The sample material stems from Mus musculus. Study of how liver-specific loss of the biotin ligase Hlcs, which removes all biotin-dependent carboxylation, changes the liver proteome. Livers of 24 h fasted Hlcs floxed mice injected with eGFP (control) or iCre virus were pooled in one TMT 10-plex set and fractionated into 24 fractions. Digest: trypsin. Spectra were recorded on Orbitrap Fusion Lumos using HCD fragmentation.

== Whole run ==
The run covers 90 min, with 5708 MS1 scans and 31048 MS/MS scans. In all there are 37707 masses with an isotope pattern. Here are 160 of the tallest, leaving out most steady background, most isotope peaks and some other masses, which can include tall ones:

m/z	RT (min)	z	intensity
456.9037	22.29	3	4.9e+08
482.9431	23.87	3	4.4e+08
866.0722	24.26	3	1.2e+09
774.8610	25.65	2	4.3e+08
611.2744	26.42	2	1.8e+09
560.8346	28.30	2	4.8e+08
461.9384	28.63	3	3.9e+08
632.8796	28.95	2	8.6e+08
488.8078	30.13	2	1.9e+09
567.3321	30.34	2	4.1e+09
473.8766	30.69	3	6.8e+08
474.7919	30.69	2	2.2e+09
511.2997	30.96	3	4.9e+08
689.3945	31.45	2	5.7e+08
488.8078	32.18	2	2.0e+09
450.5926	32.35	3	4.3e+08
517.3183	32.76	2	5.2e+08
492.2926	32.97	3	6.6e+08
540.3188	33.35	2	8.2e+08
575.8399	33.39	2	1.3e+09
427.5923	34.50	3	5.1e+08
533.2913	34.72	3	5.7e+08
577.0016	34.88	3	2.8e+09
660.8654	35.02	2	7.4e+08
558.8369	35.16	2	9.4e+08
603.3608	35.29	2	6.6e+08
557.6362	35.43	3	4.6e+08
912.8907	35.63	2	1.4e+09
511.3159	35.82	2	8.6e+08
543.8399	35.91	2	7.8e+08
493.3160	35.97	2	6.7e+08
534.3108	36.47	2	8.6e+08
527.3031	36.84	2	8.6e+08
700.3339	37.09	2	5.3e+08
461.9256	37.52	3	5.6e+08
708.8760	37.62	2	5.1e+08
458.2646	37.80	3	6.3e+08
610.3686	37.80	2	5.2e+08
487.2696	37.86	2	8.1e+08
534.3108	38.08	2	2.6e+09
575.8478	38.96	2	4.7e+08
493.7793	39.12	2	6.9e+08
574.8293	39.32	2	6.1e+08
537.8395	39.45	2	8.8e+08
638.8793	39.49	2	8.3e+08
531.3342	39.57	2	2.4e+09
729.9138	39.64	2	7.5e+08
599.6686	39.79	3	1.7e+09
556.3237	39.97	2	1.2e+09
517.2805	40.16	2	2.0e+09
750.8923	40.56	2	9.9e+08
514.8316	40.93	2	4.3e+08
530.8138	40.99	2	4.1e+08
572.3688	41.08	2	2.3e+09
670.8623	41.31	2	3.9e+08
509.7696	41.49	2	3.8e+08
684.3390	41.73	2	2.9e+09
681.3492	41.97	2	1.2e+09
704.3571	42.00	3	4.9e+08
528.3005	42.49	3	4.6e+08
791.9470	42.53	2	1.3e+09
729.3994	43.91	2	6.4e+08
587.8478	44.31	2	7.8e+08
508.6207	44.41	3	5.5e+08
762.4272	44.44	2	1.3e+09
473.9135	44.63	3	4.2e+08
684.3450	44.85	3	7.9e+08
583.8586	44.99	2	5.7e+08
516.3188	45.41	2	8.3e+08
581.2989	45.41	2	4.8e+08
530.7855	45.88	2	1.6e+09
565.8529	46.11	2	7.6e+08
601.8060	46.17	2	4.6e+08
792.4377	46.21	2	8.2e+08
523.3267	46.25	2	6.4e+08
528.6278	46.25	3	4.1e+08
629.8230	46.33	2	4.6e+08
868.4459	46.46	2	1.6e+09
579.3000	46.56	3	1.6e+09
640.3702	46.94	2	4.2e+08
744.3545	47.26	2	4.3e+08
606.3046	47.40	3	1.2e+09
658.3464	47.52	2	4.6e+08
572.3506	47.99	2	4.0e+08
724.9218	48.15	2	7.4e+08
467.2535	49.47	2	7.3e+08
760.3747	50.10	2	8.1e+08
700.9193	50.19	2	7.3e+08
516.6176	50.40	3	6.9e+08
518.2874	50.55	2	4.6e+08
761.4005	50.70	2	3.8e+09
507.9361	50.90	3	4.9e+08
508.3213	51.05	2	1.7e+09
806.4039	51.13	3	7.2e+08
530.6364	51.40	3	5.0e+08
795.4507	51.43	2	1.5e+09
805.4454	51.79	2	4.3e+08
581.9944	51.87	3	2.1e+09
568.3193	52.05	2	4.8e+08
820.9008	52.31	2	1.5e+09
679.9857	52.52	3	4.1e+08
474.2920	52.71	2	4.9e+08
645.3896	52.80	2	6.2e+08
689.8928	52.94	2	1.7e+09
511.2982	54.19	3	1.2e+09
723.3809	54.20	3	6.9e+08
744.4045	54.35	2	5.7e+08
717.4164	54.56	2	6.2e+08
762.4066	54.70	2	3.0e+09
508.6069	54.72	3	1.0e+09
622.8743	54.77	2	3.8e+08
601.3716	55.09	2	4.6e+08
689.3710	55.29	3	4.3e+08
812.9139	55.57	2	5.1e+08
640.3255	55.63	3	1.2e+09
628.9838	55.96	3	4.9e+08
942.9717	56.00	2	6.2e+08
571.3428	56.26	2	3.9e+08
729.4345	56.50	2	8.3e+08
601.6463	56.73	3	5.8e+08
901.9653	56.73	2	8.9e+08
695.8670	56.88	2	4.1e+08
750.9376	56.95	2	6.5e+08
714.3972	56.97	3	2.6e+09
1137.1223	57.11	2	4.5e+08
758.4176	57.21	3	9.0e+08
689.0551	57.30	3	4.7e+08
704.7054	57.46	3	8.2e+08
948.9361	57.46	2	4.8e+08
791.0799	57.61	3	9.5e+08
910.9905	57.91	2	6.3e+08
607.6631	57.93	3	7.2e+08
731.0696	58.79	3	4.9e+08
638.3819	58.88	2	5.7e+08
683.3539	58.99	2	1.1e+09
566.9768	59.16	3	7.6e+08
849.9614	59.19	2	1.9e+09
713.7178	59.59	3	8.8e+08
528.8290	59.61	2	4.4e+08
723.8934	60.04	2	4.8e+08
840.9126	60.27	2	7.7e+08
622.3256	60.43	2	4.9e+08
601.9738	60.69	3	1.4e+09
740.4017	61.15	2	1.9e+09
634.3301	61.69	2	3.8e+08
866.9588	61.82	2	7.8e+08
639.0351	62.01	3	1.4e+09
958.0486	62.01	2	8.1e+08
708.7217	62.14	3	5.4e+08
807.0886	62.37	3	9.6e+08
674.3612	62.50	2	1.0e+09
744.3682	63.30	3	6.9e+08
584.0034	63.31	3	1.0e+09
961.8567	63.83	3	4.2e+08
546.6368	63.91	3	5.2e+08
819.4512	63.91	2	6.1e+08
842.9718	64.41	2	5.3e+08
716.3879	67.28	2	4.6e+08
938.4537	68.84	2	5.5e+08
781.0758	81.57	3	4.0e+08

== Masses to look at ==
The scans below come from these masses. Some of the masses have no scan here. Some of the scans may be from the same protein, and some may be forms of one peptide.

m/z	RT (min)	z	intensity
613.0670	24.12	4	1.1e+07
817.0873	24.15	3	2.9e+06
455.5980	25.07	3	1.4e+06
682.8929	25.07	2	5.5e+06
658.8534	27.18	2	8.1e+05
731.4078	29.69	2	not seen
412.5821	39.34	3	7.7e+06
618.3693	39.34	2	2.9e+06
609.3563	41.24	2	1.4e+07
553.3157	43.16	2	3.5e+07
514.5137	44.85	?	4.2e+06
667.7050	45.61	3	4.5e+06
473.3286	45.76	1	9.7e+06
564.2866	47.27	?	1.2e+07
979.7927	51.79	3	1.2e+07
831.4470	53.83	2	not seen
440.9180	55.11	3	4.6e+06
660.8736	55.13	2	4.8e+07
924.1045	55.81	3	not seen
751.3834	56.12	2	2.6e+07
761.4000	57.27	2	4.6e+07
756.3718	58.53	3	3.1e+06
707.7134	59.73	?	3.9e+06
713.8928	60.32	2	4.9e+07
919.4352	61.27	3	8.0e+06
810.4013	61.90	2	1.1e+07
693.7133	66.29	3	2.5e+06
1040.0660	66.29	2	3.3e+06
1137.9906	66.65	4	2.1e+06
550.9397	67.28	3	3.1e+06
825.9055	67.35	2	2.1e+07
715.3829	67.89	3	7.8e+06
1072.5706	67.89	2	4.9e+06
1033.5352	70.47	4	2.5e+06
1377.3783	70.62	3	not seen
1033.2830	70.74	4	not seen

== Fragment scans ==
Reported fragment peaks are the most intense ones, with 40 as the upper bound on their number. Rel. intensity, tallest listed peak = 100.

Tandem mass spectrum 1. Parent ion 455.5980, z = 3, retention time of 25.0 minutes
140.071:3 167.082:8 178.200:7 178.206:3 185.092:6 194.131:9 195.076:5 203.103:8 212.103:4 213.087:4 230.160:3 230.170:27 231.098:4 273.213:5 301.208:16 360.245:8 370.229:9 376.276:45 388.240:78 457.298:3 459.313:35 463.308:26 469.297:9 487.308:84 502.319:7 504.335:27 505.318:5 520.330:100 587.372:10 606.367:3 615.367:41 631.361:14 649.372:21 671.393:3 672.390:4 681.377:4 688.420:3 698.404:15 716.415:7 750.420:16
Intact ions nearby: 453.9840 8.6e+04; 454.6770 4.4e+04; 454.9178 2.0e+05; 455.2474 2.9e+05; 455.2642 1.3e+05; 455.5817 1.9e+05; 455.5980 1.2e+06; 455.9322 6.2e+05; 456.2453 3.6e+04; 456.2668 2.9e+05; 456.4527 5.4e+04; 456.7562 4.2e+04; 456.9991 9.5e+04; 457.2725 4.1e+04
Peak labels: y1 +K(+229.16) (376.276), y2 +S (463.308), y3 +G (520.330), y4 +E (649.372), y5 +T (750.420), b1 +(+229.16)-A (301.208), b2 +S (388.240), b3 +V (487.308), b4 +Q (615.367), b5 +T (716.415), y3-18 (502.319), y4-18 (631.361), b2-18 (370.229), b3-18 (469.297), b5-18 (698.404), a1 (273.213), a2 (360.245), a3 (459.313), a4 (587.372), a5 (688.420), int TE-28 (203.103), int TE-18 (213.087), int TE (231.098), intact tag (230.170)
Top candidate: (+229.16)-ASVQTEGSK(+229.16)
Probability: 0.99
Alternative assignments: nothing close

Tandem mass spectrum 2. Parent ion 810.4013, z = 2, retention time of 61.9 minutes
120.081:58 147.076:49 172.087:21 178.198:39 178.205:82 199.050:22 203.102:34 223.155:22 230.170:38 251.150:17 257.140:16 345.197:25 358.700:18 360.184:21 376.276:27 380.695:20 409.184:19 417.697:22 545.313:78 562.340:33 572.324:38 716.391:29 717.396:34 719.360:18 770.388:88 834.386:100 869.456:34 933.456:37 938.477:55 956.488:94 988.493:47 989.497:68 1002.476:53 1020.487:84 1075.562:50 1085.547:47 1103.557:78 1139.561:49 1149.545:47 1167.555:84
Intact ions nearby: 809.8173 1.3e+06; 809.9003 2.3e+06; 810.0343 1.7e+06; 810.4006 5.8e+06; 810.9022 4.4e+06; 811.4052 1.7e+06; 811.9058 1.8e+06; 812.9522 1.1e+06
Peak labels: y2 +PS (203.102), b1 +(+229.16)-D (345.197), b3 +LN (572.324), b4 +M(+15.99) (719.360), b5 +D (834.386), b6 +V (933.456), b7 +S (1020.487), b8 +F (1167.555), b5-64 (770.388), b6-64 (869.456), b7-64 (956.488), b7-18 (1002.476), b8-64 (1103.557), b8-18 (1149.545), a8 (1139.561), immonium F (120.081), intact tag (230.170)
Top candidate: (+229.16)-DLNM(+15.99)DVSFHLPS
Probability: 0.99
Alternative assignments: nothing close

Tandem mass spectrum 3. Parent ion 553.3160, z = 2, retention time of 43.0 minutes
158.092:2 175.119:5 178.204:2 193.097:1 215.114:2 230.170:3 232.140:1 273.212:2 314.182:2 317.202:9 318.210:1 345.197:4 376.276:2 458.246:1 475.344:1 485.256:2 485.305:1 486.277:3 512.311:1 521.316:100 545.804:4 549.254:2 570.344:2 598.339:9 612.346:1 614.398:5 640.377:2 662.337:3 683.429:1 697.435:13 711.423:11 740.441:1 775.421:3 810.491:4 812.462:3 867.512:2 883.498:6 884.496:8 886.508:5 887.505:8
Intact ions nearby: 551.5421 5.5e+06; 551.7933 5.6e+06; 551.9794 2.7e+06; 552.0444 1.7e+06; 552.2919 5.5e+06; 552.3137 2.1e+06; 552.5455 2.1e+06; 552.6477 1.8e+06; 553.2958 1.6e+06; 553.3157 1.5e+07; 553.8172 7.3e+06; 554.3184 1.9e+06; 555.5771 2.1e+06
Peak labels: y1 +R (175.119), y2 +G (232.140), y6 (614.398), b1 +(+229.16)-D (345.197), b3 +M(+15.99)G (549.254), b4 +L (662.337), b5 +L (775.421), y1-17 (158.092), y2-17 (215.114), y3-17 (314.182), y7-64 (697.435), b3-64 (485.256), b4-64 (598.339), b5-64 (711.423), b6-64 (810.491), b7-64 (867.512), a1 (317.202), prec-64^2+ (521.316), intact tag (230.170)
Top candidate: (+229.16)-DM(+15.99)GLLVGR
Probability: 0.99
Alternative assignments: nothing close

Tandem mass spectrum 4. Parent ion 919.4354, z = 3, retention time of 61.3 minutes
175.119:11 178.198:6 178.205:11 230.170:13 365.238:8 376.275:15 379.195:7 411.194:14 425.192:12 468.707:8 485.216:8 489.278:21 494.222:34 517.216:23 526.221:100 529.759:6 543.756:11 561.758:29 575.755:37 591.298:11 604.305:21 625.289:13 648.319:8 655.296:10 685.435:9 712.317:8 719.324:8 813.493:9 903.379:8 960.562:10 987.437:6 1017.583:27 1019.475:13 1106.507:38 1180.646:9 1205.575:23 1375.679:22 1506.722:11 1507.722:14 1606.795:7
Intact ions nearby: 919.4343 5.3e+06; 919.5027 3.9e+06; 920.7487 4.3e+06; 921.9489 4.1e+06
Peak labels: y1 +R (175.119), y4 +LNS (489.278), y5 +D (604.305), y6 +D (719.324), y9 +VNS (1019.475), y10 +S (1106.507), y11 +V (1205.575), y13 +GL (1375.679), y14 +M (1506.722), b3 +(+229.16)-YM(+15.99)N(+0.98) (655.296), b4 +G (712.317), b5^2+ +H (425.192), b6^2+ +S (468.707), b7^2+ +D (526.221), b8^2+ +V (575.755), b9^2+ +V (625.289), y8-17 (903.379), b3-64 (591.298), b4-64 (648.319), b7-64 (987.437), b7-18^2+ (517.216), a1 (365.238), intact tag (230.170), y14 isotope (1507.722)
Top candidate: (+229.16)-YM(+15.99)N(+0.98)GHSDVVMGLVSVNSDDLNSR at M+1
Probability: 0.90
Alternative assignments: nothing close

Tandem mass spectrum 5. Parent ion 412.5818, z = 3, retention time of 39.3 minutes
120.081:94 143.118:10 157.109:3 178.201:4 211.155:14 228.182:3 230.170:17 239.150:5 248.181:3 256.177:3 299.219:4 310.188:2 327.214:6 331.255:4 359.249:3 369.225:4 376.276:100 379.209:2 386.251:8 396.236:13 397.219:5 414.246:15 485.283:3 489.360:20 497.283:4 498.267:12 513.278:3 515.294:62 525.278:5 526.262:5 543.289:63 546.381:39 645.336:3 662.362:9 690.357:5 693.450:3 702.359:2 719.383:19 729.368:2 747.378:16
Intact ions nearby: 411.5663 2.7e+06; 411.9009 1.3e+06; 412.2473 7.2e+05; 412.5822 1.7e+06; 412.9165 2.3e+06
Peak labels: y1 +K(+229.16) (376.276), y2 +L (489.360), y3 +G (546.381), y4 +F (693.450), b2 +RV (256.177), b3 +A (327.214), b4 +S (414.246), b5 +E (543.289), b6 +F (690.357), b7 +G (747.378), y1-17 (359.249), b2-17 (239.150), b2-17^2+ (120.081), b3-17 (310.188), b4-18 (396.236), b4-17 (397.219), b5-18 (525.278), b5-17 (526.262), b7-18 (729.368), a2 (228.182), a3 (299.219), a4 (386.251), a5 (515.294), a6 (662.362), a7 (719.383), intact tag (230.170)
Top candidate: RVASEFGLK(+229.16)
Probability: 0.99
Alternative assignments: nothing close

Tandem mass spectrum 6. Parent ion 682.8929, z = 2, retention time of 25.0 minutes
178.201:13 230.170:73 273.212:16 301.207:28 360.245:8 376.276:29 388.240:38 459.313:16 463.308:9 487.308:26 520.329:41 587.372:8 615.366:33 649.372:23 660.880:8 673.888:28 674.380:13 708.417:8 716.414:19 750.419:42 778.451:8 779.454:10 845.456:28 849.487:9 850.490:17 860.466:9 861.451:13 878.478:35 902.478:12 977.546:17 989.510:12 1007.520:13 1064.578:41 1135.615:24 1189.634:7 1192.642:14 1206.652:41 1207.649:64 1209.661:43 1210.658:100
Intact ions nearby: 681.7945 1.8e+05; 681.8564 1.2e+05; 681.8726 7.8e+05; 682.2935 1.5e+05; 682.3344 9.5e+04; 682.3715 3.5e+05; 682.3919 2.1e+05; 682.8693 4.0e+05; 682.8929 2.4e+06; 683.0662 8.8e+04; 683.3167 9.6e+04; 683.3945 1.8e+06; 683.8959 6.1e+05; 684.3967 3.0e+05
Same neutral mass as scan 1, in a different charge state and at about the same time. Shared peaks include scan 1's b3, b4, b5, y1, y2, y3, y4 and y5.
Peak labels: y1 +K(+229.16) (376.276), y2 +S (463.308), y3 +G (520.329), y4 +E (649.372), y5 +T (750.419), y6 +Q (878.478), y7 +V (977.546), y8 +S (1064.578), b1 +(+229.16)-A (301.207), b2 +S (388.240), b3 +V (487.308), b4 +Q (615.366), b5 +T (716.414), b6 +E (845.456), b7 +G (902.478), b8 +S (989.510), y6-18 (860.466), y6-17 (861.451), a1 (273.212), a2 (360.245), a3 (459.313), a4 (587.372), prec-18^2+ (673.888), prec-17^2+ (674.380), intact tag (230.170)
Top candidate: (+229.16)-ASVQTEGSK(+229.16)
Probability: 0.99
Alternative assignments: nothing close

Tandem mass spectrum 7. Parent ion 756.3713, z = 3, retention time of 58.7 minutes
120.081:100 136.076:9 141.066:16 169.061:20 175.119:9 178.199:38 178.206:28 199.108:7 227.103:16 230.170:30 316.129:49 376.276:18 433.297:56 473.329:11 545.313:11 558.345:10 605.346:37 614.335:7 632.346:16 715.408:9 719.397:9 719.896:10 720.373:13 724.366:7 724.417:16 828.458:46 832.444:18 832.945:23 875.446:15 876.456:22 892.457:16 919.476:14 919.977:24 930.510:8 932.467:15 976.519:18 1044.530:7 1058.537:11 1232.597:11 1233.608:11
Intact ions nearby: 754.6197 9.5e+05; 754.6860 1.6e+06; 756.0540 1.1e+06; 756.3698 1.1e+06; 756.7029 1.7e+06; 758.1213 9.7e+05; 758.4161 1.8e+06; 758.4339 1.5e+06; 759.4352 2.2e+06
Peak labels: y1 +R (175.119), y6 (724.366), y8 +PA (892.457), b3 +(+229.16)-DLS (545.313), b4 +S (632.346), b6 +WG (875.446), b7 +G (932.467), y8-64 (828.458), y10-64 (1044.530), b4-18 (614.335), intact tag (230.170), b6 isotope (876.456)
Top candidate: (+229.16)-DLSSWGGPETDPASTM(+15.99)TLR at M+1
Probability: 0.85
Alternative assignments: none of these, 0.15

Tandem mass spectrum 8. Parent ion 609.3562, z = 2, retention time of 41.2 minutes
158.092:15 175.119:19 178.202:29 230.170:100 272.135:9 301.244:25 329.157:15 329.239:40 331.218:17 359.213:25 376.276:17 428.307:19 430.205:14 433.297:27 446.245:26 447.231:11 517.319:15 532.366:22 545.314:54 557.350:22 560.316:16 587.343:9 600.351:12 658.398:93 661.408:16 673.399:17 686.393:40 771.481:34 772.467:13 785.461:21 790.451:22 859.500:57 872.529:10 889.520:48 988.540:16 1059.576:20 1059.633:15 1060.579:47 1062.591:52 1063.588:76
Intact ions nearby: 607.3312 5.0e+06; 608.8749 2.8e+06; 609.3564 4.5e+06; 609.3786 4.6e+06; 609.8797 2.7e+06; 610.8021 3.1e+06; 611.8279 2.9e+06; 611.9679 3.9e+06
Peak labels: y1 +R (175.119), y5 (447.231), y6 +I (560.316), y7 +L (673.399), y8 +V (772.467), y9 +S (859.500), b1 +(+229.16)-E (359.213), b2 +S (446.245), b3 +V (545.314), b4 +L (658.398), b5 +I (771.481), b6 +T (872.529), y1-17 (158.092), y3-17 (272.135), y4-17 (329.157), y5-17 (430.205), a1 (331.218), a3 (517.319), prec-18^2+ (600.351), intact tag (230.170)
Top candidate: (+229.16)-ESVLITGGGR
Probability: 0.99
Alternative assignments: nothing close
Likely co-fragmented peptide: (+229.16)-VVEEVGK(+229.16) (2+, m/z 609.38): y1 (376.276), b2 (428.307), y2 (433.297), y3 (532.366), b3 (557.350), y4 (661.408), b4 (686.393), b5 (785.461), y5 (790.451), y6 (889.520)

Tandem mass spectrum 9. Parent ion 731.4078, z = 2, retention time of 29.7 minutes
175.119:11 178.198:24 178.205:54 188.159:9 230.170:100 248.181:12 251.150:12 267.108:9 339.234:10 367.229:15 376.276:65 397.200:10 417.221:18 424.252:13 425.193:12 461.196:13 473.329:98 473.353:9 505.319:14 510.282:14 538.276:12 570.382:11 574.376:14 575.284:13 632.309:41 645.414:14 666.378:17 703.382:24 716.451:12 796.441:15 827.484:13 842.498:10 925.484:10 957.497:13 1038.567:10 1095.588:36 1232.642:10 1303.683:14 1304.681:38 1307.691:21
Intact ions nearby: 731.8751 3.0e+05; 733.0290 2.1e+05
Peak labels: y1 +K(+229.16) (376.276), y2 +E (505.319), y4 +YQ (796.441), y5 +E (925.484), y6 +I (1038.567), y7 +G (1095.588), b1 +(+229.16)-H (367.229), b2 +G (424.252), b4 +IE (666.378), b6 +YQ (957.497), a1 (339.234), intact tag (230.170)
Top candidate: (+229.16)-HGIEYQEK(+229.16)
Probability: 0.99
Alternative assignments: nothing close

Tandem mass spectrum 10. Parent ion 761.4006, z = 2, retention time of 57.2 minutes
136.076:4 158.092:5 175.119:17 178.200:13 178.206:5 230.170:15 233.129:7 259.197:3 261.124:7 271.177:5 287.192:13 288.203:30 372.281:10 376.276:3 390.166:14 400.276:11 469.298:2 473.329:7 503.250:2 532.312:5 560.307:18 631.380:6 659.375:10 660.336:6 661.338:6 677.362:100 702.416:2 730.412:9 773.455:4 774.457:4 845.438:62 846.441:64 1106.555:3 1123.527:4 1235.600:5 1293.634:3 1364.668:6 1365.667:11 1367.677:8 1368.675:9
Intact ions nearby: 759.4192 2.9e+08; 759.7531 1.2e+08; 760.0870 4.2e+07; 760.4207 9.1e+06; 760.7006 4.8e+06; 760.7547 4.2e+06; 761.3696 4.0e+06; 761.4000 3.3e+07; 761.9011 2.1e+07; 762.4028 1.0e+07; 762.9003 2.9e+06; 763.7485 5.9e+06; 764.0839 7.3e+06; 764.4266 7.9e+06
Peak labels: y1 +R (175.119), y2 +I (288.203), y5 +PYE (677.362), y10 (1235.600), b1 +(+229.16)-G (287.192), b2 +I (400.276), b3 +C(+57.02) (560.307), b4 +V (659.375), b5 +A (730.412), b6 +D (845.438), y1-17 (158.092), y2-17 (271.177), y5-17 (660.336), a1 (259.197), a2 (372.281), a3 (532.312), a4 (631.380), a5 (702.416), int PY-28 (233.129), int PY (261.124), int PYE (390.166), int PYEI (503.250), immonium Y (136.076), intact tag (230.170), b6 isotope (846.441)
Top candidate: (+229.16)-GIC(+57.02)VADPYEIR
Probability: 0.99
Alternative assignments: nothing close

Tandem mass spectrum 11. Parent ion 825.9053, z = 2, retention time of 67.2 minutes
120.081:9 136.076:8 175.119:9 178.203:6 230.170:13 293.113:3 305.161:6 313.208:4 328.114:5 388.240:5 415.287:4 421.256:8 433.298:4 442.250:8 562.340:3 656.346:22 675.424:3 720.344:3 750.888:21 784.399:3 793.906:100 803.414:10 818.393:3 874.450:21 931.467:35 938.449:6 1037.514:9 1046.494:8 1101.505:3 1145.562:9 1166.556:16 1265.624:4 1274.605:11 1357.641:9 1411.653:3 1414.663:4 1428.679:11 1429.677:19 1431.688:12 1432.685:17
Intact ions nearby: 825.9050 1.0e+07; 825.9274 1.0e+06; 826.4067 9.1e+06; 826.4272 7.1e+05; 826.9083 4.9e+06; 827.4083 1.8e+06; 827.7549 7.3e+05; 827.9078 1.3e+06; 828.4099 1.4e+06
Peak labels: y1 +R (175.119), y3 +VF (421.256), y6 +AYE (784.399), y7 +F (931.467), y8 +D (1046.494), y9 +V (1145.562), y10 +E (1274.605), b4 (720.344), b6 +FA (938.449), b7 +Y (1101.505), y2-17 (305.161), b2-64 (442.250), b4-64 (656.346), b5-64 (803.414), b6-64 (874.450), b7-64 (1037.514), b8-64 (1166.556), b9-64 (1265.624), prec-64^2+ (793.906), immonium F (120.081), immonium Y (136.076), intact tag (230.170)
Top candidate: (+229.16)-M(+15.99)EVDFAYEVFR
Probability: 0.99
Alternative assignments: nothing close

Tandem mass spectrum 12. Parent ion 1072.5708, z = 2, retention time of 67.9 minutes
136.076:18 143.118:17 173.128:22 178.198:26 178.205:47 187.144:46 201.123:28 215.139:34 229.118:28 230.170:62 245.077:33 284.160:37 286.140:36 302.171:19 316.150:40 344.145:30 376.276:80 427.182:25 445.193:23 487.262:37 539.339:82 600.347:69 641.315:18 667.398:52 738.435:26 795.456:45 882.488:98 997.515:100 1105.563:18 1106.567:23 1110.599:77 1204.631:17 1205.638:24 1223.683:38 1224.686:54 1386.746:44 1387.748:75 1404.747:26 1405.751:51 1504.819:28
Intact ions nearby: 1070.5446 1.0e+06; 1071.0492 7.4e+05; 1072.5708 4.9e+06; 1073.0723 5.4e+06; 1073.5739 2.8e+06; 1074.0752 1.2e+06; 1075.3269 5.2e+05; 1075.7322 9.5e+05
Peak labels: y1 +K(+229.16) (376.276), y2 +Y (539.339), y3 +Q (667.398), y4 +A (738.435), y5 +G (795.456), y6 +S (882.488), y7 +D (997.515), y8 +I (1110.599), y9 +L (1223.683), y10 +Y (1386.746), b2 +TL (215.139), b3 +S (302.171), b3-18 (284.160), b6-18 (641.315), a2 (187.144), int LS-28 (173.128), int LS (201.123), int LD (229.118), int DE (245.077), int SLD (316.150), int DEV (344.145), int SLDE (445.193), immonium Y (136.076), intact tag (230.170), y9 isotope (1224.686), y10 isotope (1387.748)
Top candidate: TLSLDEVYLIDSGAQYK(+229.16)
Probability: 0.99
Alternative assignments: nothing close

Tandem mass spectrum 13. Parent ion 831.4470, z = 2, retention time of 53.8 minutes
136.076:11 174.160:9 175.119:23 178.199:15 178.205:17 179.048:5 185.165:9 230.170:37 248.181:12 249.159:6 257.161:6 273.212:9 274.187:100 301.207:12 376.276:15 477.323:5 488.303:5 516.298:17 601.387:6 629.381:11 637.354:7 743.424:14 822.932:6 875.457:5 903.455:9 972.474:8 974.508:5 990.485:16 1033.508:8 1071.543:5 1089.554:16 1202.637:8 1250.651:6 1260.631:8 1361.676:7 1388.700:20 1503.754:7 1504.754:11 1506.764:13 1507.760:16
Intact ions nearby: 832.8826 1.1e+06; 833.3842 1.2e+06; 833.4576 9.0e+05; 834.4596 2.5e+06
Peak labels: y1 +R (175.119), y2 +V (274.187), y9 (1033.508), y11 +NL (1260.631), y12 +T (1361.676), b1 +(+229.16)-A (301.207), b3 +TN (516.298), b4 +L (629.381), b5 +N (743.424), b6 +C(+57.02) (903.455), b7 +S (990.485), b8 +V (1089.554), b9 +I (1202.637), b11 +AD (1388.700), y2-17 (257.161), b7-18 (972.474), b8-18 (1071.543), a1 (273.212), a3 (488.303), a4 (601.387), a6 (875.457), prec-17^2+ (822.932), intact tag (230.170)
Top candidate: (+229.16)-ATNLNC(+57.02)SVIADVR
Probability: 0.99
Alternative assignments: nothing close

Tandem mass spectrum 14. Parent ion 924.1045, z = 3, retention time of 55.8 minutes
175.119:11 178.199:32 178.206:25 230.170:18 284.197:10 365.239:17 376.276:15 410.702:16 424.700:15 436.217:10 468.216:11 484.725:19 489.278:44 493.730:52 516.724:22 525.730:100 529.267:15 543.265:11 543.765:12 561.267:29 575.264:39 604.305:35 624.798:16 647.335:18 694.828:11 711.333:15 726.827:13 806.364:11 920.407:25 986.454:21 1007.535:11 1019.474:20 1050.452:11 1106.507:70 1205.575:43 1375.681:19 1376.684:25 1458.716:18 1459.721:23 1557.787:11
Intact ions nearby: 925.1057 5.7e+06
Peak labels: y1 +R (175.119), y4 +LNS (489.278), y5 +D (604.305), y7 +SD (806.364), y8 +N (920.407), y9 +V (1019.474), y10 +S (1106.507), y11 +V (1205.575), y13 +GL (1375.681), b4 (711.333), b5^2+ +H (424.700), b6^2+ +S (468.216), b7 +D (1050.452), b7^2+ (525.730), b8^2+ +V (575.264), b9^2+ +V (624.798), b11^2+ +M(+15.99)G (726.827), y14-64 (1458.716), y15-64 (1557.787), b4-64 (647.335), b7-64 (986.454), b7-18^2+ (516.724), a1 (365.239), intact tag (230.170), y13 isotope (1376.684), y14-64 isotope (1459.721)
Top candidate: (+229.16)-YM(+15.99)NGHSDVVM(+15.99)GLVSVNSDDLNSR
Probability: 0.99
Alternative assignments: nothing close

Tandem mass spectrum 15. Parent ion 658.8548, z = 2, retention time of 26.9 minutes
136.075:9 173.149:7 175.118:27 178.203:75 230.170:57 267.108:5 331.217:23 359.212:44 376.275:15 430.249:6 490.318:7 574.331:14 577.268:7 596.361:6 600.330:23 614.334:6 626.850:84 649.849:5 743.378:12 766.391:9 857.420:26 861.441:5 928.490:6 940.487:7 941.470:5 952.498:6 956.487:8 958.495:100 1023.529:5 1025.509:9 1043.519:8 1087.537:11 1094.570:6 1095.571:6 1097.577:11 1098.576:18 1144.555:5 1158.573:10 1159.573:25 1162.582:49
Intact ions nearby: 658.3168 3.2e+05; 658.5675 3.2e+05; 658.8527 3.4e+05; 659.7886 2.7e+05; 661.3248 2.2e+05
Peak labels: y1 +R (175.118), y5 (574.331), y8 +ASE (861.441), y9 +P (958.495), b1 +(+229.16)-E (359.212), b4 +PAS (614.334), b5 +E (743.378), b6 +N (857.420), b7 +V (956.487), b8 +S (1043.519), y9-18 (940.487), y9-17 (941.470), b8-18 (1025.509), a1 (331.217), a7 (928.490), prec-18^2+ (649.849), intact tag (230.170)
Top candidate: (+229.16)-EPASENVSVR
Probability: 0.99
Alternative assignments: nothing close

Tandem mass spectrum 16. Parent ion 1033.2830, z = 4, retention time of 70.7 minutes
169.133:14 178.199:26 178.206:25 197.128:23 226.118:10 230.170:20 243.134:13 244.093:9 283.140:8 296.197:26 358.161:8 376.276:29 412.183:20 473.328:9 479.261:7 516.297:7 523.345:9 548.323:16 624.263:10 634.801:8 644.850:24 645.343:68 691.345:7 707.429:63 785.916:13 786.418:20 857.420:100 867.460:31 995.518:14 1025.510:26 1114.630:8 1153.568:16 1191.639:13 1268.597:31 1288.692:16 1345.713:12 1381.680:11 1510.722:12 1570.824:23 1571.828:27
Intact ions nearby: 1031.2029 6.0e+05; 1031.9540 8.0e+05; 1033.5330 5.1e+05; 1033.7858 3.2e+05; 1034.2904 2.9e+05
Peak labels: y1 +K(+229.16) (376.276), y2 +F (523.345), y4 +PS (707.429), y5 +C(+57.02) (867.460), y6 +Q (995.518), y8 +PV (1191.639), y9 +P (1288.692), y9^2+ (644.850), y10 +G (1345.713), y12 +PQ (1570.824), y12^2+ (785.916), b3 +(+229.16)-GQT (516.297), b4 +E (645.343), b6 +PD (857.420), b8 +PA (1025.510), b9 +Q (1153.568), b10 +D (1268.597), b11 +I (1381.680), b12 +E (1510.722), int PV-28 (169.133), int PV (197.128), int QP (226.118), int IE (243.134), int QD (244.093), int GQP (283.140), int PVV (296.197), int DIE (358.161), int DPAQ (412.183), int PDPAQD (624.263), intact tag (230.170), y12^2+ isotope (786.418), y12 isotope (1571.828)
Top candidate: (+229.16)-GQTEPDPAQDIELELDGQPVVVPQGPPVQC(+57.02)PSFK(+229.16)
Probability: 0.99
Alternative assignments: nothing close

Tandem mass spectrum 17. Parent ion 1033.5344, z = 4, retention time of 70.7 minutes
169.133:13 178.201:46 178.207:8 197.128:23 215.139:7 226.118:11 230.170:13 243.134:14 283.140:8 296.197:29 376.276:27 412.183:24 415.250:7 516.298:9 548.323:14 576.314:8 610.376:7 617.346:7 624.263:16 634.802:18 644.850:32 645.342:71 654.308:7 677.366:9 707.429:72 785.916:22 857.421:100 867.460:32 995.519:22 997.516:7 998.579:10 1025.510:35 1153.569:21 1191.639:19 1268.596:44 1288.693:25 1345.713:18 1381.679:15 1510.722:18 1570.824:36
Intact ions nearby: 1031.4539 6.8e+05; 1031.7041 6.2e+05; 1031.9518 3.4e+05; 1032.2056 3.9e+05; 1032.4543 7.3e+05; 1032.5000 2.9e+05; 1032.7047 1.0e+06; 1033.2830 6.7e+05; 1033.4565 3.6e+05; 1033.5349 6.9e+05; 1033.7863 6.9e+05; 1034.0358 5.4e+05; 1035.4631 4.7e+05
Peak labels: y1 +K(+229.16) (376.276), y3 +SF (610.376), y4 +P (707.429), y5 +C(+57.02) (867.460), y6 +Q (995.519), y8 +PV (1191.639), y9 +P (1288.693), y9^2+ (644.850), y10 +G (1345.713), y12 +PQ (1570.824), y12^2+ (785.916), b2 +(+229.16)-GQ (415.250), b3 +T (516.298), b4 +E (645.342), b6 +PD (857.421), b8 +PA (1025.510), b9 +Q (1153.569), b10 +D (1268.596), b11 +I (1381.679), b12 +E (1510.722), a4 (617.346), a8 (997.516), int PV-28 (169.133), int PV (197.128), int IE-28 (215.139), int QP (226.118), int IE (243.134), int GQP (283.140), int PVV (296.197), int DPAQ (412.183), int PQGPPV (576.314), int PDPAQD (624.263), int PAQDIE (654.308), intact tag (230.170)
Top candidate: (+229.16)-GQTEPDPAQDIELELDGQPVVVPQGPPVQC(+57.02)PSFK(+229.16) at M+1
Probability: 0.98
Alternative assignments: nothing close

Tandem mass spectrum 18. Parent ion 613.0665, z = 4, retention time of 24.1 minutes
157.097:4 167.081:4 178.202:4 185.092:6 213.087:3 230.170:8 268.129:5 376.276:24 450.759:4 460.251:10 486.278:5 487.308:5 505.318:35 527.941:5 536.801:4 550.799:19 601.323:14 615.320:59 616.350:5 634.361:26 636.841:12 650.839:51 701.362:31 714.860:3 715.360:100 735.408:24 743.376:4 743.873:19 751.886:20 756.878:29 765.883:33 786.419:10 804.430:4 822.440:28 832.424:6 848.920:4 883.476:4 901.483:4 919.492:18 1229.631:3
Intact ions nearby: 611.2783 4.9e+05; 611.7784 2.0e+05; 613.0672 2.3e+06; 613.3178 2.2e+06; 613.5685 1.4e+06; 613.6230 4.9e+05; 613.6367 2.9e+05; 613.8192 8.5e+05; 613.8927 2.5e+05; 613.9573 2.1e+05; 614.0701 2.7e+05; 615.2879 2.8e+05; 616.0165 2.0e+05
Peak labels: y1 +K(+229.16) (376.276), y2 +E (505.318), y3 +E (634.361), y4 +T (735.408), y5 +S (822.440), y6 +P (919.492), y6^2+ (460.251), b5^2+ (450.759), b6^2+ +A (486.278), b7^2+ +E (550.799), b8 +E (1229.631), b8^2+ (615.320), b9^2+ +A (650.839), b10^2+ +E (715.360), b11^2+ +T (765.883), y2-18 (487.308), y3-18 (616.350), y5-18 (804.430), y6-18 (901.483), b5-17 (883.476), b11-18^2+ (756.878), b13-18^2+ (848.920), int PS-28 (157.097), int PS-18 (167.081), int PS (185.092), intact tag (230.170)
Top candidate: (+229.16)-KREQEAEEAETPSTEEK(+229.16)
Probability: 0.90
Alternative assignments: K(+229.16)REQEAEEAETPSTEEK(+229.16), 0.10
These differ only in where the modification sits.

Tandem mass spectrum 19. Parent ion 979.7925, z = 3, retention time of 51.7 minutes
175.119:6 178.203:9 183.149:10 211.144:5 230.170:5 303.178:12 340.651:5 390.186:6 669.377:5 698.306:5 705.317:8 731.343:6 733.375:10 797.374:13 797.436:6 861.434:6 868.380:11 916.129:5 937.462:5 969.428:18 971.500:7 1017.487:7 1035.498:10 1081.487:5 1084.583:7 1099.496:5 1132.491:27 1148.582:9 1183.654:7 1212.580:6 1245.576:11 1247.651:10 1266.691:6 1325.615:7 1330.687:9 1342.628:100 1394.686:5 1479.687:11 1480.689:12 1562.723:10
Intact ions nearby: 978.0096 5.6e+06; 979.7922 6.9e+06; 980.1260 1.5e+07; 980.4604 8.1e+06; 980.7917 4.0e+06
Peak labels: y1 +R (175.119), y2 +Q (303.178), y6 (705.317), y7 +Y (868.380), y8 +T (969.428), y9 +Y (1132.491), y10 +I (1245.576), y11 +P (1342.628), y12 +H (1479.687), b4 (698.306), b5 +V (797.374), b8 +QSS (1099.496), b9 +L (1212.580), b16^2+ (1035.498), y12-18^2+ (731.343), y13-64 (1562.723), b8-18 (1081.487), b11-64 (1394.686), int PI-28 (183.149), int PI (211.144), intact tag (230.170), y12 isotope (1480.689)
Top candidate: (+229.16)-SM(+31.99)MSVQSSLVM(+15.99)HPIYTYGSEEQR
Probability: 0.50
Alternative assignments: (+229.16)-SMM(+31.99)SVQSSLVM(+15.99)HPIYTYGSEEQR, 0.40
These differ only in where the modification sits.

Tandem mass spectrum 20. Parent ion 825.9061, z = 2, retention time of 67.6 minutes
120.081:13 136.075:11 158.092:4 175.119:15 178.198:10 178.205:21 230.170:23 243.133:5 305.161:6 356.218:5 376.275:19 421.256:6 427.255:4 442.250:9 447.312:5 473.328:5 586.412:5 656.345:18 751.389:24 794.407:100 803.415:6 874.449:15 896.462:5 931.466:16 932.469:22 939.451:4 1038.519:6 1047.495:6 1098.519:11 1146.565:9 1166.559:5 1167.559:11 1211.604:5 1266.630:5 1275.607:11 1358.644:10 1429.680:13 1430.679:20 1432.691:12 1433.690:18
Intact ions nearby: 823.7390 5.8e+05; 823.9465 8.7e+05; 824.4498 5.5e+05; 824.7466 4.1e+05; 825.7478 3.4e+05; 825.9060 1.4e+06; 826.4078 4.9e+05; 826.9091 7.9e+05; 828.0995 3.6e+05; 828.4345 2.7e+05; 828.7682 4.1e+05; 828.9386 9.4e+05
The same precursor as scan 11 and at about the same time. Shared peaks include scan 11's y1, y3 and y7.
Peak labels: y1 +R (175.119), y3 +VF (421.256), y7 (931.466), y1-17 (158.092), y2-17 (305.161), b2-64 (442.250), b4-64 (656.345), b5-64 (803.415), b6-64 (874.449), b8-64 (1166.559), immonium F (120.081), immonium Y (136.075), intact tag (230.170)
Top candidate: (+229.16)-M(+15.99)EVDFAYEVFR
Probability: 0.90
Alternative assignments: nothing close

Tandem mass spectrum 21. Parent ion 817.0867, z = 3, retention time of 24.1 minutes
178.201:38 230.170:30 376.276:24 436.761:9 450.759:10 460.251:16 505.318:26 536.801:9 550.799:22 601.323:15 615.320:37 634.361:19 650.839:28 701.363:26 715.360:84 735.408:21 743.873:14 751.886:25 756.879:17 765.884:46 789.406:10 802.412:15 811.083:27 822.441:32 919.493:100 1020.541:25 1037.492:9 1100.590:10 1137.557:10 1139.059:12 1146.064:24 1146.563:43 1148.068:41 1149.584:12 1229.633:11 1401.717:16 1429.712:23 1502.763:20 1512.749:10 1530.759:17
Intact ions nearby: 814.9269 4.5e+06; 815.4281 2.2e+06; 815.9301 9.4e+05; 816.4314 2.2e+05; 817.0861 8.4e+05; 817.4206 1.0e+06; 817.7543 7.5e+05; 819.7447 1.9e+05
Same neutral mass as scan 18, at another charge and at about the same time. A modification may sit on another residue here, which would move the fragments between the two sites. Shared peaks include that scan's b11^2+, y1, y2, y3, y4, y5, y6 and y6^2+.
Peak labels: y1 +K(+229.16) (376.276), y2 +E (505.318), y3 +E (634.361), y4 +T (735.408), y5 +S (822.441), y6 +P (919.493), y6^2+ (460.251), y7 +T (1020.541), y8 +E (1149.584), b5^2+ (450.759), b7 +AE (1100.590), b7^2+ (550.799), b8 +E (1229.633), b8^2+ (615.320), b9^2+ +A (650.839), b10 +E (1429.712), b10^2+ (715.360), b11 +T (1530.759), b11^2+ (765.884), b16^2+ (1037.492), b11-18 (1512.749), b11-18^2+ (756.879), a10 (1401.717), a11 (1502.763), prec-18^3+ (811.083), intact tag (230.170)
Top candidate: K(+229.16)REQEAEEAETPSTEEK(+229.16)
Probability: 0.90
Alternative assignments: (+229.16)-KREQEAEEAETPSTEEK(+229.16), 0.10
These differ only in where the modification sits.

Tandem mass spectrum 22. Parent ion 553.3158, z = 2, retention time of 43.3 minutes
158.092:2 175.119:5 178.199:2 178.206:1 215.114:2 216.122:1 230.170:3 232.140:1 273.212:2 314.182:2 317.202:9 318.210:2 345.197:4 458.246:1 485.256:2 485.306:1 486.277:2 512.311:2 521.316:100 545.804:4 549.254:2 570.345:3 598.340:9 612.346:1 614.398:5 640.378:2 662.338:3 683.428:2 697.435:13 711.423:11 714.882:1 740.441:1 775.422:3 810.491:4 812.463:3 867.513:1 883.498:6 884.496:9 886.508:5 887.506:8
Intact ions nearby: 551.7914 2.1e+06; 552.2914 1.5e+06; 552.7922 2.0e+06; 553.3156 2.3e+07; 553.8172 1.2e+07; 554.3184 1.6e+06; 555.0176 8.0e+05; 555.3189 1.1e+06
Same precursor as scan 3 and at about the same time. The peaks in common include scan 3's b1, b3, b4, b5, y1, y2 and y6.
Peak labels: y1 +R (175.119), y2 +G (232.140), y6 (614.398), b1 +(+229.16)-D (345.197), b3 +M(+15.99)G (549.254), b4 +L (662.338), b5 +L (775.422), y1-17 (158.092), y2-17 (215.114), y3-17 (314.182), y7-64 (697.435), b3-64 (485.256), b4-64 (598.340), b5-64 (711.423), b6-64 (810.491), b7-64 (867.513), a1 (317.202), prec-64^2+ (521.316), intact tag (230.170)
Top candidate: (+229.16)-DM(+15.99)GLLVGR
Probability: 0.99
Alternative assignments: nothing close

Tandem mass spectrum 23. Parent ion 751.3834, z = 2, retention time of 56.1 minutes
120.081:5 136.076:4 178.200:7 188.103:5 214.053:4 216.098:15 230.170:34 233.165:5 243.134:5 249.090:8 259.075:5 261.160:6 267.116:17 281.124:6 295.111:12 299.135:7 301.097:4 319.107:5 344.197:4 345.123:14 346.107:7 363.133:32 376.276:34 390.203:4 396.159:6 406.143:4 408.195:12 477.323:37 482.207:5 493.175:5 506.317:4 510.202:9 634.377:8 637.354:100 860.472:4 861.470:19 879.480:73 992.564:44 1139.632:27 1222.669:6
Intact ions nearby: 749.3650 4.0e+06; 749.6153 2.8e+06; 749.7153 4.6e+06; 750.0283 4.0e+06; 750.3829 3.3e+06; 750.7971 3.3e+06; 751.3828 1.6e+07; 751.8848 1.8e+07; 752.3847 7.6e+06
Peak labels: y1 +K(+229.16) (376.276), y2 +T (477.323), y3 +C(+57.02) (637.354), y5 +EI (879.480), y6 +L (992.564), y7 +F (1139.632), b2 +NT (216.098), b3 +M(+15.99) (363.133), b4 +F (510.202), y5-18 (861.470), y8-64 (1222.669), b3-64 (299.135), b3-18 (345.123), b3-17 (346.107), b4-17 (493.175), a2 (188.103), a4 (482.207), int FL-28 (233.165), int LE (243.134), int TM(+15.99) (249.090), int FL (261.160), int M(+15.99)F-28 (267.116), int M(+15.99)F (295.111), int FLE (390.203), int TM(+15.99)F (396.159), int M(+15.99)FL (408.195), immonium F (120.081), intact tag (230.170)
Top candidate: NTM(+15.99)FLEIC(+57.02)TK(+229.16)
Probability: 0.99
Alternative assignments: nothing close

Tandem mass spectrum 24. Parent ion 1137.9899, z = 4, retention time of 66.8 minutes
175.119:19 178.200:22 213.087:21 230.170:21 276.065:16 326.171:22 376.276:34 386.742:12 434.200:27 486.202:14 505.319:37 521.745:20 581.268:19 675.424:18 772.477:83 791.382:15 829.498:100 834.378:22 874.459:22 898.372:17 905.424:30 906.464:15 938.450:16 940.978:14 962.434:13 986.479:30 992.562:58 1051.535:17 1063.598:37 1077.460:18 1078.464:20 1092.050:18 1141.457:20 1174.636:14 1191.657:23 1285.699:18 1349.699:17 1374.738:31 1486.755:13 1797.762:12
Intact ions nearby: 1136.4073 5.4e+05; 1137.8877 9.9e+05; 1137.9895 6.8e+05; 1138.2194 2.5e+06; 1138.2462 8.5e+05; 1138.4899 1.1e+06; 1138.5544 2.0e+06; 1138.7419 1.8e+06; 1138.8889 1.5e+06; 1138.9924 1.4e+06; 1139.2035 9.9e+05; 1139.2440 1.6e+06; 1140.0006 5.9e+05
Peak labels: y1 +R (175.119), y4 +GSD (434.200), y5 +F (581.268), b5 (791.382), b6 +F (938.450), b7 +L (1051.535), b10 +LAN (1349.699), b11 +H (1486.755), b14^2+ +PLD (906.464), b15^2+ +C(+57.02) (986.479), b10-64 (1285.699), int PLD (326.171), int PLDC(+57.02) (486.202), intact tag (230.170)
Top candidate: (+229.16)-EGVM(+15.99)EFLLANHPLDC(+57.02)PIC(+57.02)DQGGEC(+57.02)DLQDQSM(+31.99)MFGSDR
Probability: 0.20
Alternative assignments: (+229.16)-EGVM(+15.99)EFLLANHPLDC(+57.02)PIC(+57.02)DQGGEC(+57.02)DLQDQSMM(+31.99)FGSDR, 0.15; none of these, 0.65
These differ only in where the modification sits.

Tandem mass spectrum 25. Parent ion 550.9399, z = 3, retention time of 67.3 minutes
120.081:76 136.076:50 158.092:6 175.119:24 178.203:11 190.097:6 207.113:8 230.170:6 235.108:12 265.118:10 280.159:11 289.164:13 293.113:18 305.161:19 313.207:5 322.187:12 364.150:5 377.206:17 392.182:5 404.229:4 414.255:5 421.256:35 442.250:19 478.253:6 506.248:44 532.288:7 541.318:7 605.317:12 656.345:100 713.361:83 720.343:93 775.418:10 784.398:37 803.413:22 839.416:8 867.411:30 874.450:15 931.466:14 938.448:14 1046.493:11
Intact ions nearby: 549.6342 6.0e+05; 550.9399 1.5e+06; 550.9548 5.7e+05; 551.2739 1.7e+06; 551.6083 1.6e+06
The same neutral mass as scan 20, in a different charge state and at about the same time. Recurring here: scan 20's y1, y3 and y7.
Peak labels: y1 +R (175.119), y2 +F (322.187), y3 +V (421.256), y5 +YE (713.361), y6 +A (784.398), y7 +F (931.466), y8 +D (1046.493), b1 +(+229.16)-M(+15.99) (377.206), b2 +E (506.248), b3 +V (605.317), b4 +D (720.343), b5 +F (867.411), b6 +A (938.448), y1-17 (158.092), y2-17 (305.161), y3-17 (404.229), y4-18 (532.288), b2-64 (442.250), b3-64 (541.318), b4-64 (656.345), b5-64 (803.413), b6-64 (874.450), a2 (478.253), a5 (839.416), int AY-28 (207.113), int AY (235.108), int YE-28 (265.118), int YE (293.113), int AYE (364.150), int YEV (392.182), immonium F (120.081), immonium Y (136.076), intact tag (230.170)
Top candidate: (+229.16)-M(+15.99)EVDFAYEVFR
Probability: 0.99
Alternative assignments: nothing close

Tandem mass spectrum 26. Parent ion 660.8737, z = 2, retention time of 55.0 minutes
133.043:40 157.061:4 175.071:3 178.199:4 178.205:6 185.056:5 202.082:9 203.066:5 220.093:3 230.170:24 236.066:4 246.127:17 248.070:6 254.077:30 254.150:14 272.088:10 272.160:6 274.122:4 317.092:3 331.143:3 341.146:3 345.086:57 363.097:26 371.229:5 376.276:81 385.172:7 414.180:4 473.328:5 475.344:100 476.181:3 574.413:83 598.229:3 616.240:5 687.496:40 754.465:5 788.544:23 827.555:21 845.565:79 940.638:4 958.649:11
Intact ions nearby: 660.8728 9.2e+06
Peak labels: y1 +K(+229.16) (376.276), y2 +V (475.344), y3 +V (574.413), y4 +L (687.496), y5 +T (788.544), y6 +G (845.565), y7 +I (958.649), b2 +DS (203.066), b3 +C(+57.02) (363.097), b4 +I (476.181), y6-18 (827.555), y7-18 (940.638), b2-18 (185.056), b3-18 (345.086), b6-18 (616.240), a2 (175.071), int C(+57.02)I-28 (246.127), int SC(+57.02) (248.070), int IGT-18 (254.150), int IGT (272.160), int C(+57.02)I (274.122), int C(+57.02)IG (331.143), int GTLV (371.229), immonium C(cam) (133.043), intact tag (230.170)
Top candidate: DSC(+57.02)IGTLVVK(+229.16)
Probability: 0.99
Alternative assignments: nothing close

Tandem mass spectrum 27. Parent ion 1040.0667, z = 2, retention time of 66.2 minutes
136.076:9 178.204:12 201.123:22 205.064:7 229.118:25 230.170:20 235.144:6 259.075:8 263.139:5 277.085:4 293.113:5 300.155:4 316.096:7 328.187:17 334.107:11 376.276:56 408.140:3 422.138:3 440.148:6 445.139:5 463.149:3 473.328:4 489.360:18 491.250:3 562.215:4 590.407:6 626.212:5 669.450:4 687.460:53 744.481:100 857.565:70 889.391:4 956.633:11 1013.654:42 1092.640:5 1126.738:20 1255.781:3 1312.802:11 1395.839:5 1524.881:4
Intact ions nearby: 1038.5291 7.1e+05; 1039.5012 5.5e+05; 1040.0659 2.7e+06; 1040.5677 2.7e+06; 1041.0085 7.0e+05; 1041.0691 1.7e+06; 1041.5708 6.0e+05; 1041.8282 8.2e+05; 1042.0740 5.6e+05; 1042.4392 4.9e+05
Peak labels: y1 +K(+229.16) (376.276), y2 +I (489.360), y3 +T (590.407), y4 +P (687.460), y5 +G (744.481), y6 +L (857.565), y7 +V (956.633), y8 +G (1013.654), y9 +L (1126.738), y10 +E (1255.781), y11 +G (1312.802), b2 +DI (229.118), b3 +V (328.187), b4 +Y (491.250), y4-18 (669.450), y12-64 (1395.839), y13-64 (1524.881), b8-64 (889.391), a2 (201.123), int M(+15.99)G (205.064), int VY-28 (235.144), int EM(+15.99)-18 (259.075), int VY (263.139), int EM(+15.99) (277.085), int YE (293.113), int GEL (300.155), int EM(+15.99)G-18 (316.096), int EM(+15.99)G (334.107), int YEM(+15.99)-18 (422.138), int YEM(+15.99) (440.148), int EM(+15.99)GE (463.149), immonium Y (136.076), intact tag (230.170)
Top candidate: DIVYEM(+15.99)GELGVLGPTIK(+229.16)
Probability: 0.99
Alternative assignments: nothing close

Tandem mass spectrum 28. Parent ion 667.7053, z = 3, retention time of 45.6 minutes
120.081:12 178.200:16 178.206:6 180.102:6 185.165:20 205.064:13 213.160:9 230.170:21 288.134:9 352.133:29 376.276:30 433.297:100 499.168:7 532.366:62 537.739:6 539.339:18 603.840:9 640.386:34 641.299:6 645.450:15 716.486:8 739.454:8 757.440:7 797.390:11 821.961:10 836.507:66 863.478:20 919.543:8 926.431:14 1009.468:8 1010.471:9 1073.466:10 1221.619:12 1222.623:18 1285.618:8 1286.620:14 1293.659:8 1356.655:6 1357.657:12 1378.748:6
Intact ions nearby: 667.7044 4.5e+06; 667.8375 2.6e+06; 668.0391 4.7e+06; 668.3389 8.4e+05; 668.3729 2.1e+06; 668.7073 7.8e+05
Peak labels: y1 +K(+229.16) (376.276), y2 +G (433.297), y3 +V (532.366), y4 +L (645.450), y5 +A (716.486), b2 +VL (213.160), b12 (1285.618), b13 +A (1356.655), b12-64 (1221.619), a2 (185.165), intact tag (230.170)
Top candidate: VLM(+15.99)EGVRPSNADALVGK(+229.16)
Probability: 0.85
Alternative assignments: none of these, 0.15

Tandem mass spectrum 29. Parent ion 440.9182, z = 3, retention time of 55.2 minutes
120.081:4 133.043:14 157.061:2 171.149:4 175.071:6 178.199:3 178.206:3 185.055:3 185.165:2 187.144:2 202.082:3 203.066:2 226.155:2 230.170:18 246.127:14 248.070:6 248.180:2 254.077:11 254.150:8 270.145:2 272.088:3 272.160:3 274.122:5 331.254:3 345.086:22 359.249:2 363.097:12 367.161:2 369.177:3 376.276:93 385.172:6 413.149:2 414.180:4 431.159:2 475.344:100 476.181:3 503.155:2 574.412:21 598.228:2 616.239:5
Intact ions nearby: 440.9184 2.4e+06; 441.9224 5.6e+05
Same neutral mass as scan 26, at another charge and at about the same time. Recurring here: that scan's b2, b3, b4, y1, y2 and y3.
Peak labels: y1 +K(+229.16) (376.276), y2 +V (475.344), y3 +V (574.412), b2 +DS (203.066), b3 +C(+57.02) (363.097), b4 +I (476.181), y1-17 (359.249), b2-18 (185.055), b3-18 (345.086), b6-18 (616.239), a2 (175.071), int C(+57.02)I-28 (246.127), int SC(+57.02) (248.070), int IGT-18 (254.150), int IGT (272.160), int C(+57.02)I (274.122), immonium C(cam) (133.043), intact tag (230.170)
Top candidate: DSC(+57.02)IGTLVVK(+229.16)
Probability: 0.99
Alternative assignments: nothing close

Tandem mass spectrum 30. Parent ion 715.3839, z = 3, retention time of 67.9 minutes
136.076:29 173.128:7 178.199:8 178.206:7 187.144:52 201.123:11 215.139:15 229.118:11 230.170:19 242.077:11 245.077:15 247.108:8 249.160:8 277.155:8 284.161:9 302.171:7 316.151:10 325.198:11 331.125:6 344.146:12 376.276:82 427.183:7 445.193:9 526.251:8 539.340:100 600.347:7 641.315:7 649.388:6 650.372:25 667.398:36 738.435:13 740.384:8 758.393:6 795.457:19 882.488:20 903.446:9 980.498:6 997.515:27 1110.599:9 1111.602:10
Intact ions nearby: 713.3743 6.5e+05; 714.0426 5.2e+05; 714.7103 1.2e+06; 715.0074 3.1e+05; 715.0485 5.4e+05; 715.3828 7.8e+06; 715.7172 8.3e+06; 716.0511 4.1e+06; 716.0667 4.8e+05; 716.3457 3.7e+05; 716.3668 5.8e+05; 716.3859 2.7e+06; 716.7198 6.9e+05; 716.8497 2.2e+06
Same neutral mass as scan 12, at another charge and at about the same time. Recurring here: scan 12's y1, y2, y3, y4, y5, y6, y7 and y8.
Peak labels: y1 +K(+229.16) (376.276), y2 +Y (539.340), y3 +Q (667.398), y4 +A (738.435), y5 +G (795.457), y6 +S (882.488), y7 +D (997.515), y8 +I (1110.599), b2 +TL (215.139), b3 +S (302.171), b7 (758.393), y3-18 (649.388), y3-17 (650.372), y7-17 (980.498), b3-18 (284.161), b6-18 (641.315), b7-18 (740.384), b8-18 (903.446), a2 (187.144), int LS-28 (173.128), int LS (201.123), int LD (229.118), int DE (245.077), int YL-28 (249.160), int YL (277.155), int SLD (316.151), int DSGA (331.125), int DEV (344.146), int SLDE (445.193), immonium Y (136.076), intact tag (230.170), y8 isotope (1111.602)
Top candidate: TLSLDEVYLIDSGAQYK(+229.16)
Probability: 0.99
Alternative assignments: nothing close

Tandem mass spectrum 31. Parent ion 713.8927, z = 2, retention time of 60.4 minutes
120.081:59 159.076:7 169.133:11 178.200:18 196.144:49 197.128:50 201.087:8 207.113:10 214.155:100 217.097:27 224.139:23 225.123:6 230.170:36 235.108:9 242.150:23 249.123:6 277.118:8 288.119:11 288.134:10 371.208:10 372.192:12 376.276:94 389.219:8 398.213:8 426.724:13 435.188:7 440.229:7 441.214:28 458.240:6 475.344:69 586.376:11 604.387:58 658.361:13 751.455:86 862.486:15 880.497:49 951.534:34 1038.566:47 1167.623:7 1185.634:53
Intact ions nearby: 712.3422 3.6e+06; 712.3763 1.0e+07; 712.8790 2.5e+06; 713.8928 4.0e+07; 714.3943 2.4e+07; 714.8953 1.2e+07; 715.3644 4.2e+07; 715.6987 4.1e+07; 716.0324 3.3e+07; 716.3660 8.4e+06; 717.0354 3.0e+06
Peak labels: y1 +K(+229.16) (376.276), y2 +V (475.344), y3 +E (604.387), y4 +F (751.455), y5 +E (880.497), y6 +A (951.534), y7 +S (1038.566), y8 +F (1185.634), b2 +QI (242.150), b3 +F (389.219), y3-18 (586.376), y5-18 (862.486), y8-18 (1167.623), b2-18 (224.139), b2-17 (225.123), b3-18 (371.208), b3-17 (372.192), b4-18 (458.240), a2 (214.155), int SA (159.076), int AE (201.087), int FS-28 (207.113), int FS-18 (217.097), int FS (235.108), int EF-28 (249.123), int EF (277.118), int SAE (288.119), int FSAE (435.188), immonium F (120.081), intact tag (230.170)
Top candidate: QIFSAEFEVK(+229.16)
Probability: 0.99
Alternative assignments: nothing close

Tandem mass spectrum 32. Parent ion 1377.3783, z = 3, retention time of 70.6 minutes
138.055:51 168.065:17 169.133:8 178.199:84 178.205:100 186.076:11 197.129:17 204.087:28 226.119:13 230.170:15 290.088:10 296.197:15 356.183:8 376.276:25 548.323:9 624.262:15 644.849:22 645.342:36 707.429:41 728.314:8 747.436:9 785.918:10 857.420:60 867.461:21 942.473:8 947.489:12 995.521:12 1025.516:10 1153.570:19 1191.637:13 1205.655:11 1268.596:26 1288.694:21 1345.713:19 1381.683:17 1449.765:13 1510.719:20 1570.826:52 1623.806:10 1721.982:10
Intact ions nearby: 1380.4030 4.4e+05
The same neutral mass as scan 16, at another charge and at about the same time. Recurring here: scan 16's y5, y6, y8, y9, y9^2+, y10, y12 and y12^2+.
Peak labels: y1 +K(+229.16) (376.276), y4 +PSF (707.429), y5 +C(+57.02) (867.461), y6 +Q (995.521), y8 +PV (1191.637), y9 +P (1288.694), y9^2+ (644.849), y10 +G (1345.713), y12 +PQ (1570.826), y12^2+ (785.918), b4 (645.342), b6 +PD (857.420), b8 +PA (1025.516), b9 +Q (1153.570), b10 +D (1268.596), b11 +I (1381.683), b12 +E (1510.719), b13 +L (1623.806), int PV-28 (169.133), int PV (197.129), int QP (226.119), int PVV (296.197), int PDPAQD (624.262), intact tag (230.170)
Top candidate: (+229.16)-GQTEPDPAQDIELELDGQPVVVPQGPPVQC(+57.02)PSFK(+229.16)
Probability: 0.90
Alternative assignments: nothing close

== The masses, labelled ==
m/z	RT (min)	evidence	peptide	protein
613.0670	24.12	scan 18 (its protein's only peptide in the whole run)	(+229.16)-KREQEAEEAETPSTEEK(+229.16) (site uncertain)	Dcps (rests on one peptide)
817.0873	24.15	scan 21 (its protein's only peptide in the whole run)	K(+229.16)REQEAEEAETPSTEEK(+229.16) (site uncertain)	Dcps (rests on one peptide)
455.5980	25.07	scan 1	(+229.16)-ASVQTEGSK(+229.16)	Parp3
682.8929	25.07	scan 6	(+229.16)-ASVQTEGSK(+229.16)	Parp3
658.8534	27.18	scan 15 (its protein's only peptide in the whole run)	(+229.16)-EPASENVSVR	Phldb2 (rests on one peptide)
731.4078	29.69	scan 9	(+229.16)-HGIEYQEK(+229.16)	Fads2
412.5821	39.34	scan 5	RVASEFGLK(+229.16)	Cth
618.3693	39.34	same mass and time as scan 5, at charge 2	RVASEFGLK(+229.16)	Cth
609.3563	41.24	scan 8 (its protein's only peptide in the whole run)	(+229.16)-ESVLITGGGR	Dhrs3 (rests on one peptide)
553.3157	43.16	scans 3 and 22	(+229.16)-DM(+15.99)GLLVGR	Agxt2
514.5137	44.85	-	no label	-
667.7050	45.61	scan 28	VLM(+15.99)EGVRPSNADALVGK(+229.16)	C3
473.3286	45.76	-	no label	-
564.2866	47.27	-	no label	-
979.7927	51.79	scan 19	(+229.16)-SM(+31.99)MSVQSSLVM(+15.99)HPIYTYGSEEQR (site uncertain)	Gcdh
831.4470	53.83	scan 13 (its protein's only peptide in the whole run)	(+229.16)-ATNLNC(+57.02)SVIADVR	Mrpl53 (rests on one peptide)
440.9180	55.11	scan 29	DSC(+57.02)IGTLVVK(+229.16)	C3
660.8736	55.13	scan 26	DSC(+57.02)IGTLVVK(+229.16)	C3
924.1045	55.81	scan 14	(+229.16)-YM(+15.99)NGHSDVVM(+15.99)GLVSVNSDDLNSR	Cth
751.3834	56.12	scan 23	NTM(+15.99)FLEIC(+57.02)TK(+229.16)	C3
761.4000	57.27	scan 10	(+229.16)-GIC(+57.02)VADPYEIR	C3
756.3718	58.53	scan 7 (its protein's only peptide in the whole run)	(+229.16)-DLSSWGGPETDPASTM(+15.99)TLR at M+1	Parp9 (rests on one peptide)
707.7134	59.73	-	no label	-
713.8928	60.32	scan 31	QIFSAEFEVK(+229.16)	C3
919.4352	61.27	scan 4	(+229.16)-YM(+15.99)N(+0.98)GHSDVVMGLVSVNSDDLNSR at M+1	Cth
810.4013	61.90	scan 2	(+229.16)-DLNM(+15.99)DVSFHLPS	C3
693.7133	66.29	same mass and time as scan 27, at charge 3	DIVYEM(+15.99)GELGVLGPTIK(+229.16)	Gcdh
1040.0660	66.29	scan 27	DIVYEM(+15.99)GELGVLGPTIK(+229.16)	Gcdh
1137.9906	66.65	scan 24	(+229.16)-EGVM(+15.99)EFLLANHPLDC(+57.02)PIC(+57.02)DQGGEC(+57.02)DLQDQSM(+31.99)MFGSDR (only a guess)	Ndufs1, if the peptide is right
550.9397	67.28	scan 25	(+229.16)-M(+15.99)EVDFAYEVFR	Agxt2
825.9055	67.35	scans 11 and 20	(+229.16)-M(+15.99)EVDFAYEVFR	Agxt2
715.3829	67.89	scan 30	TLSLDEVYLIDSGAQYK(+229.16)	Xpnpep1
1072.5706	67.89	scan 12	TLSLDEVYLIDSGAQYK(+229.16)	Xpnpep1
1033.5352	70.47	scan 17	(+229.16)-GQTEPDPAQDIELELDGQPVVVPQGPPVQC(+57.02)PSFK(+229.16) at M+1	Parp3
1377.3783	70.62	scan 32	(+229.16)-GQTEPDPAQDIELELDGQPVVVPQGPPVQC(+57.02)PSFK(+229.16)	Parp3
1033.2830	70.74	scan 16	(+229.16)-GQTEPDPAQDIELELDGQPVVVPQGPPVQC(+57.02)PSFK(+229.16)	Parp3

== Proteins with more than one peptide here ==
- Scans 1, 6, 16, 17 and 32: 2 peptides of Protein mono-ADP-ribosyltransferase PARP3 (Parp3, Q3ULW8). These scans cover residues 7-15 and 473-506 of its 533 residues.
- Scans 2, 10, 23, 26, 28, 29 and 31: 6 peptides of Complement C3 (C3, P01027). These scans cover residues 217-226, 307-323, 557-566, 814-824, 1291-1302 and 1382-1391 of its 1663 residues.
- Scans 3, 11, 20, 22 and 25: 2 peptides of Alanine--glyoxylate aminotransferase 2, mitochondrial (Agxt2, Q3UEG6). These scans cover residues 465-472 and 491-501 of its 513 residues.
- Scans 4, 5 and 14: 2 peptides of Cystathionine gamma-lyase (Cth, Q8VCN5). These scans cover residues 122-130 and 212-234 of its 398 residues.
- Scans 19 and 27: 2 peptides of Glutaryl-CoA dehydrogenase, mitochondrial (Gcdh, Q60759). These scans cover residues 95-111 and 139-161 of its 438 residues.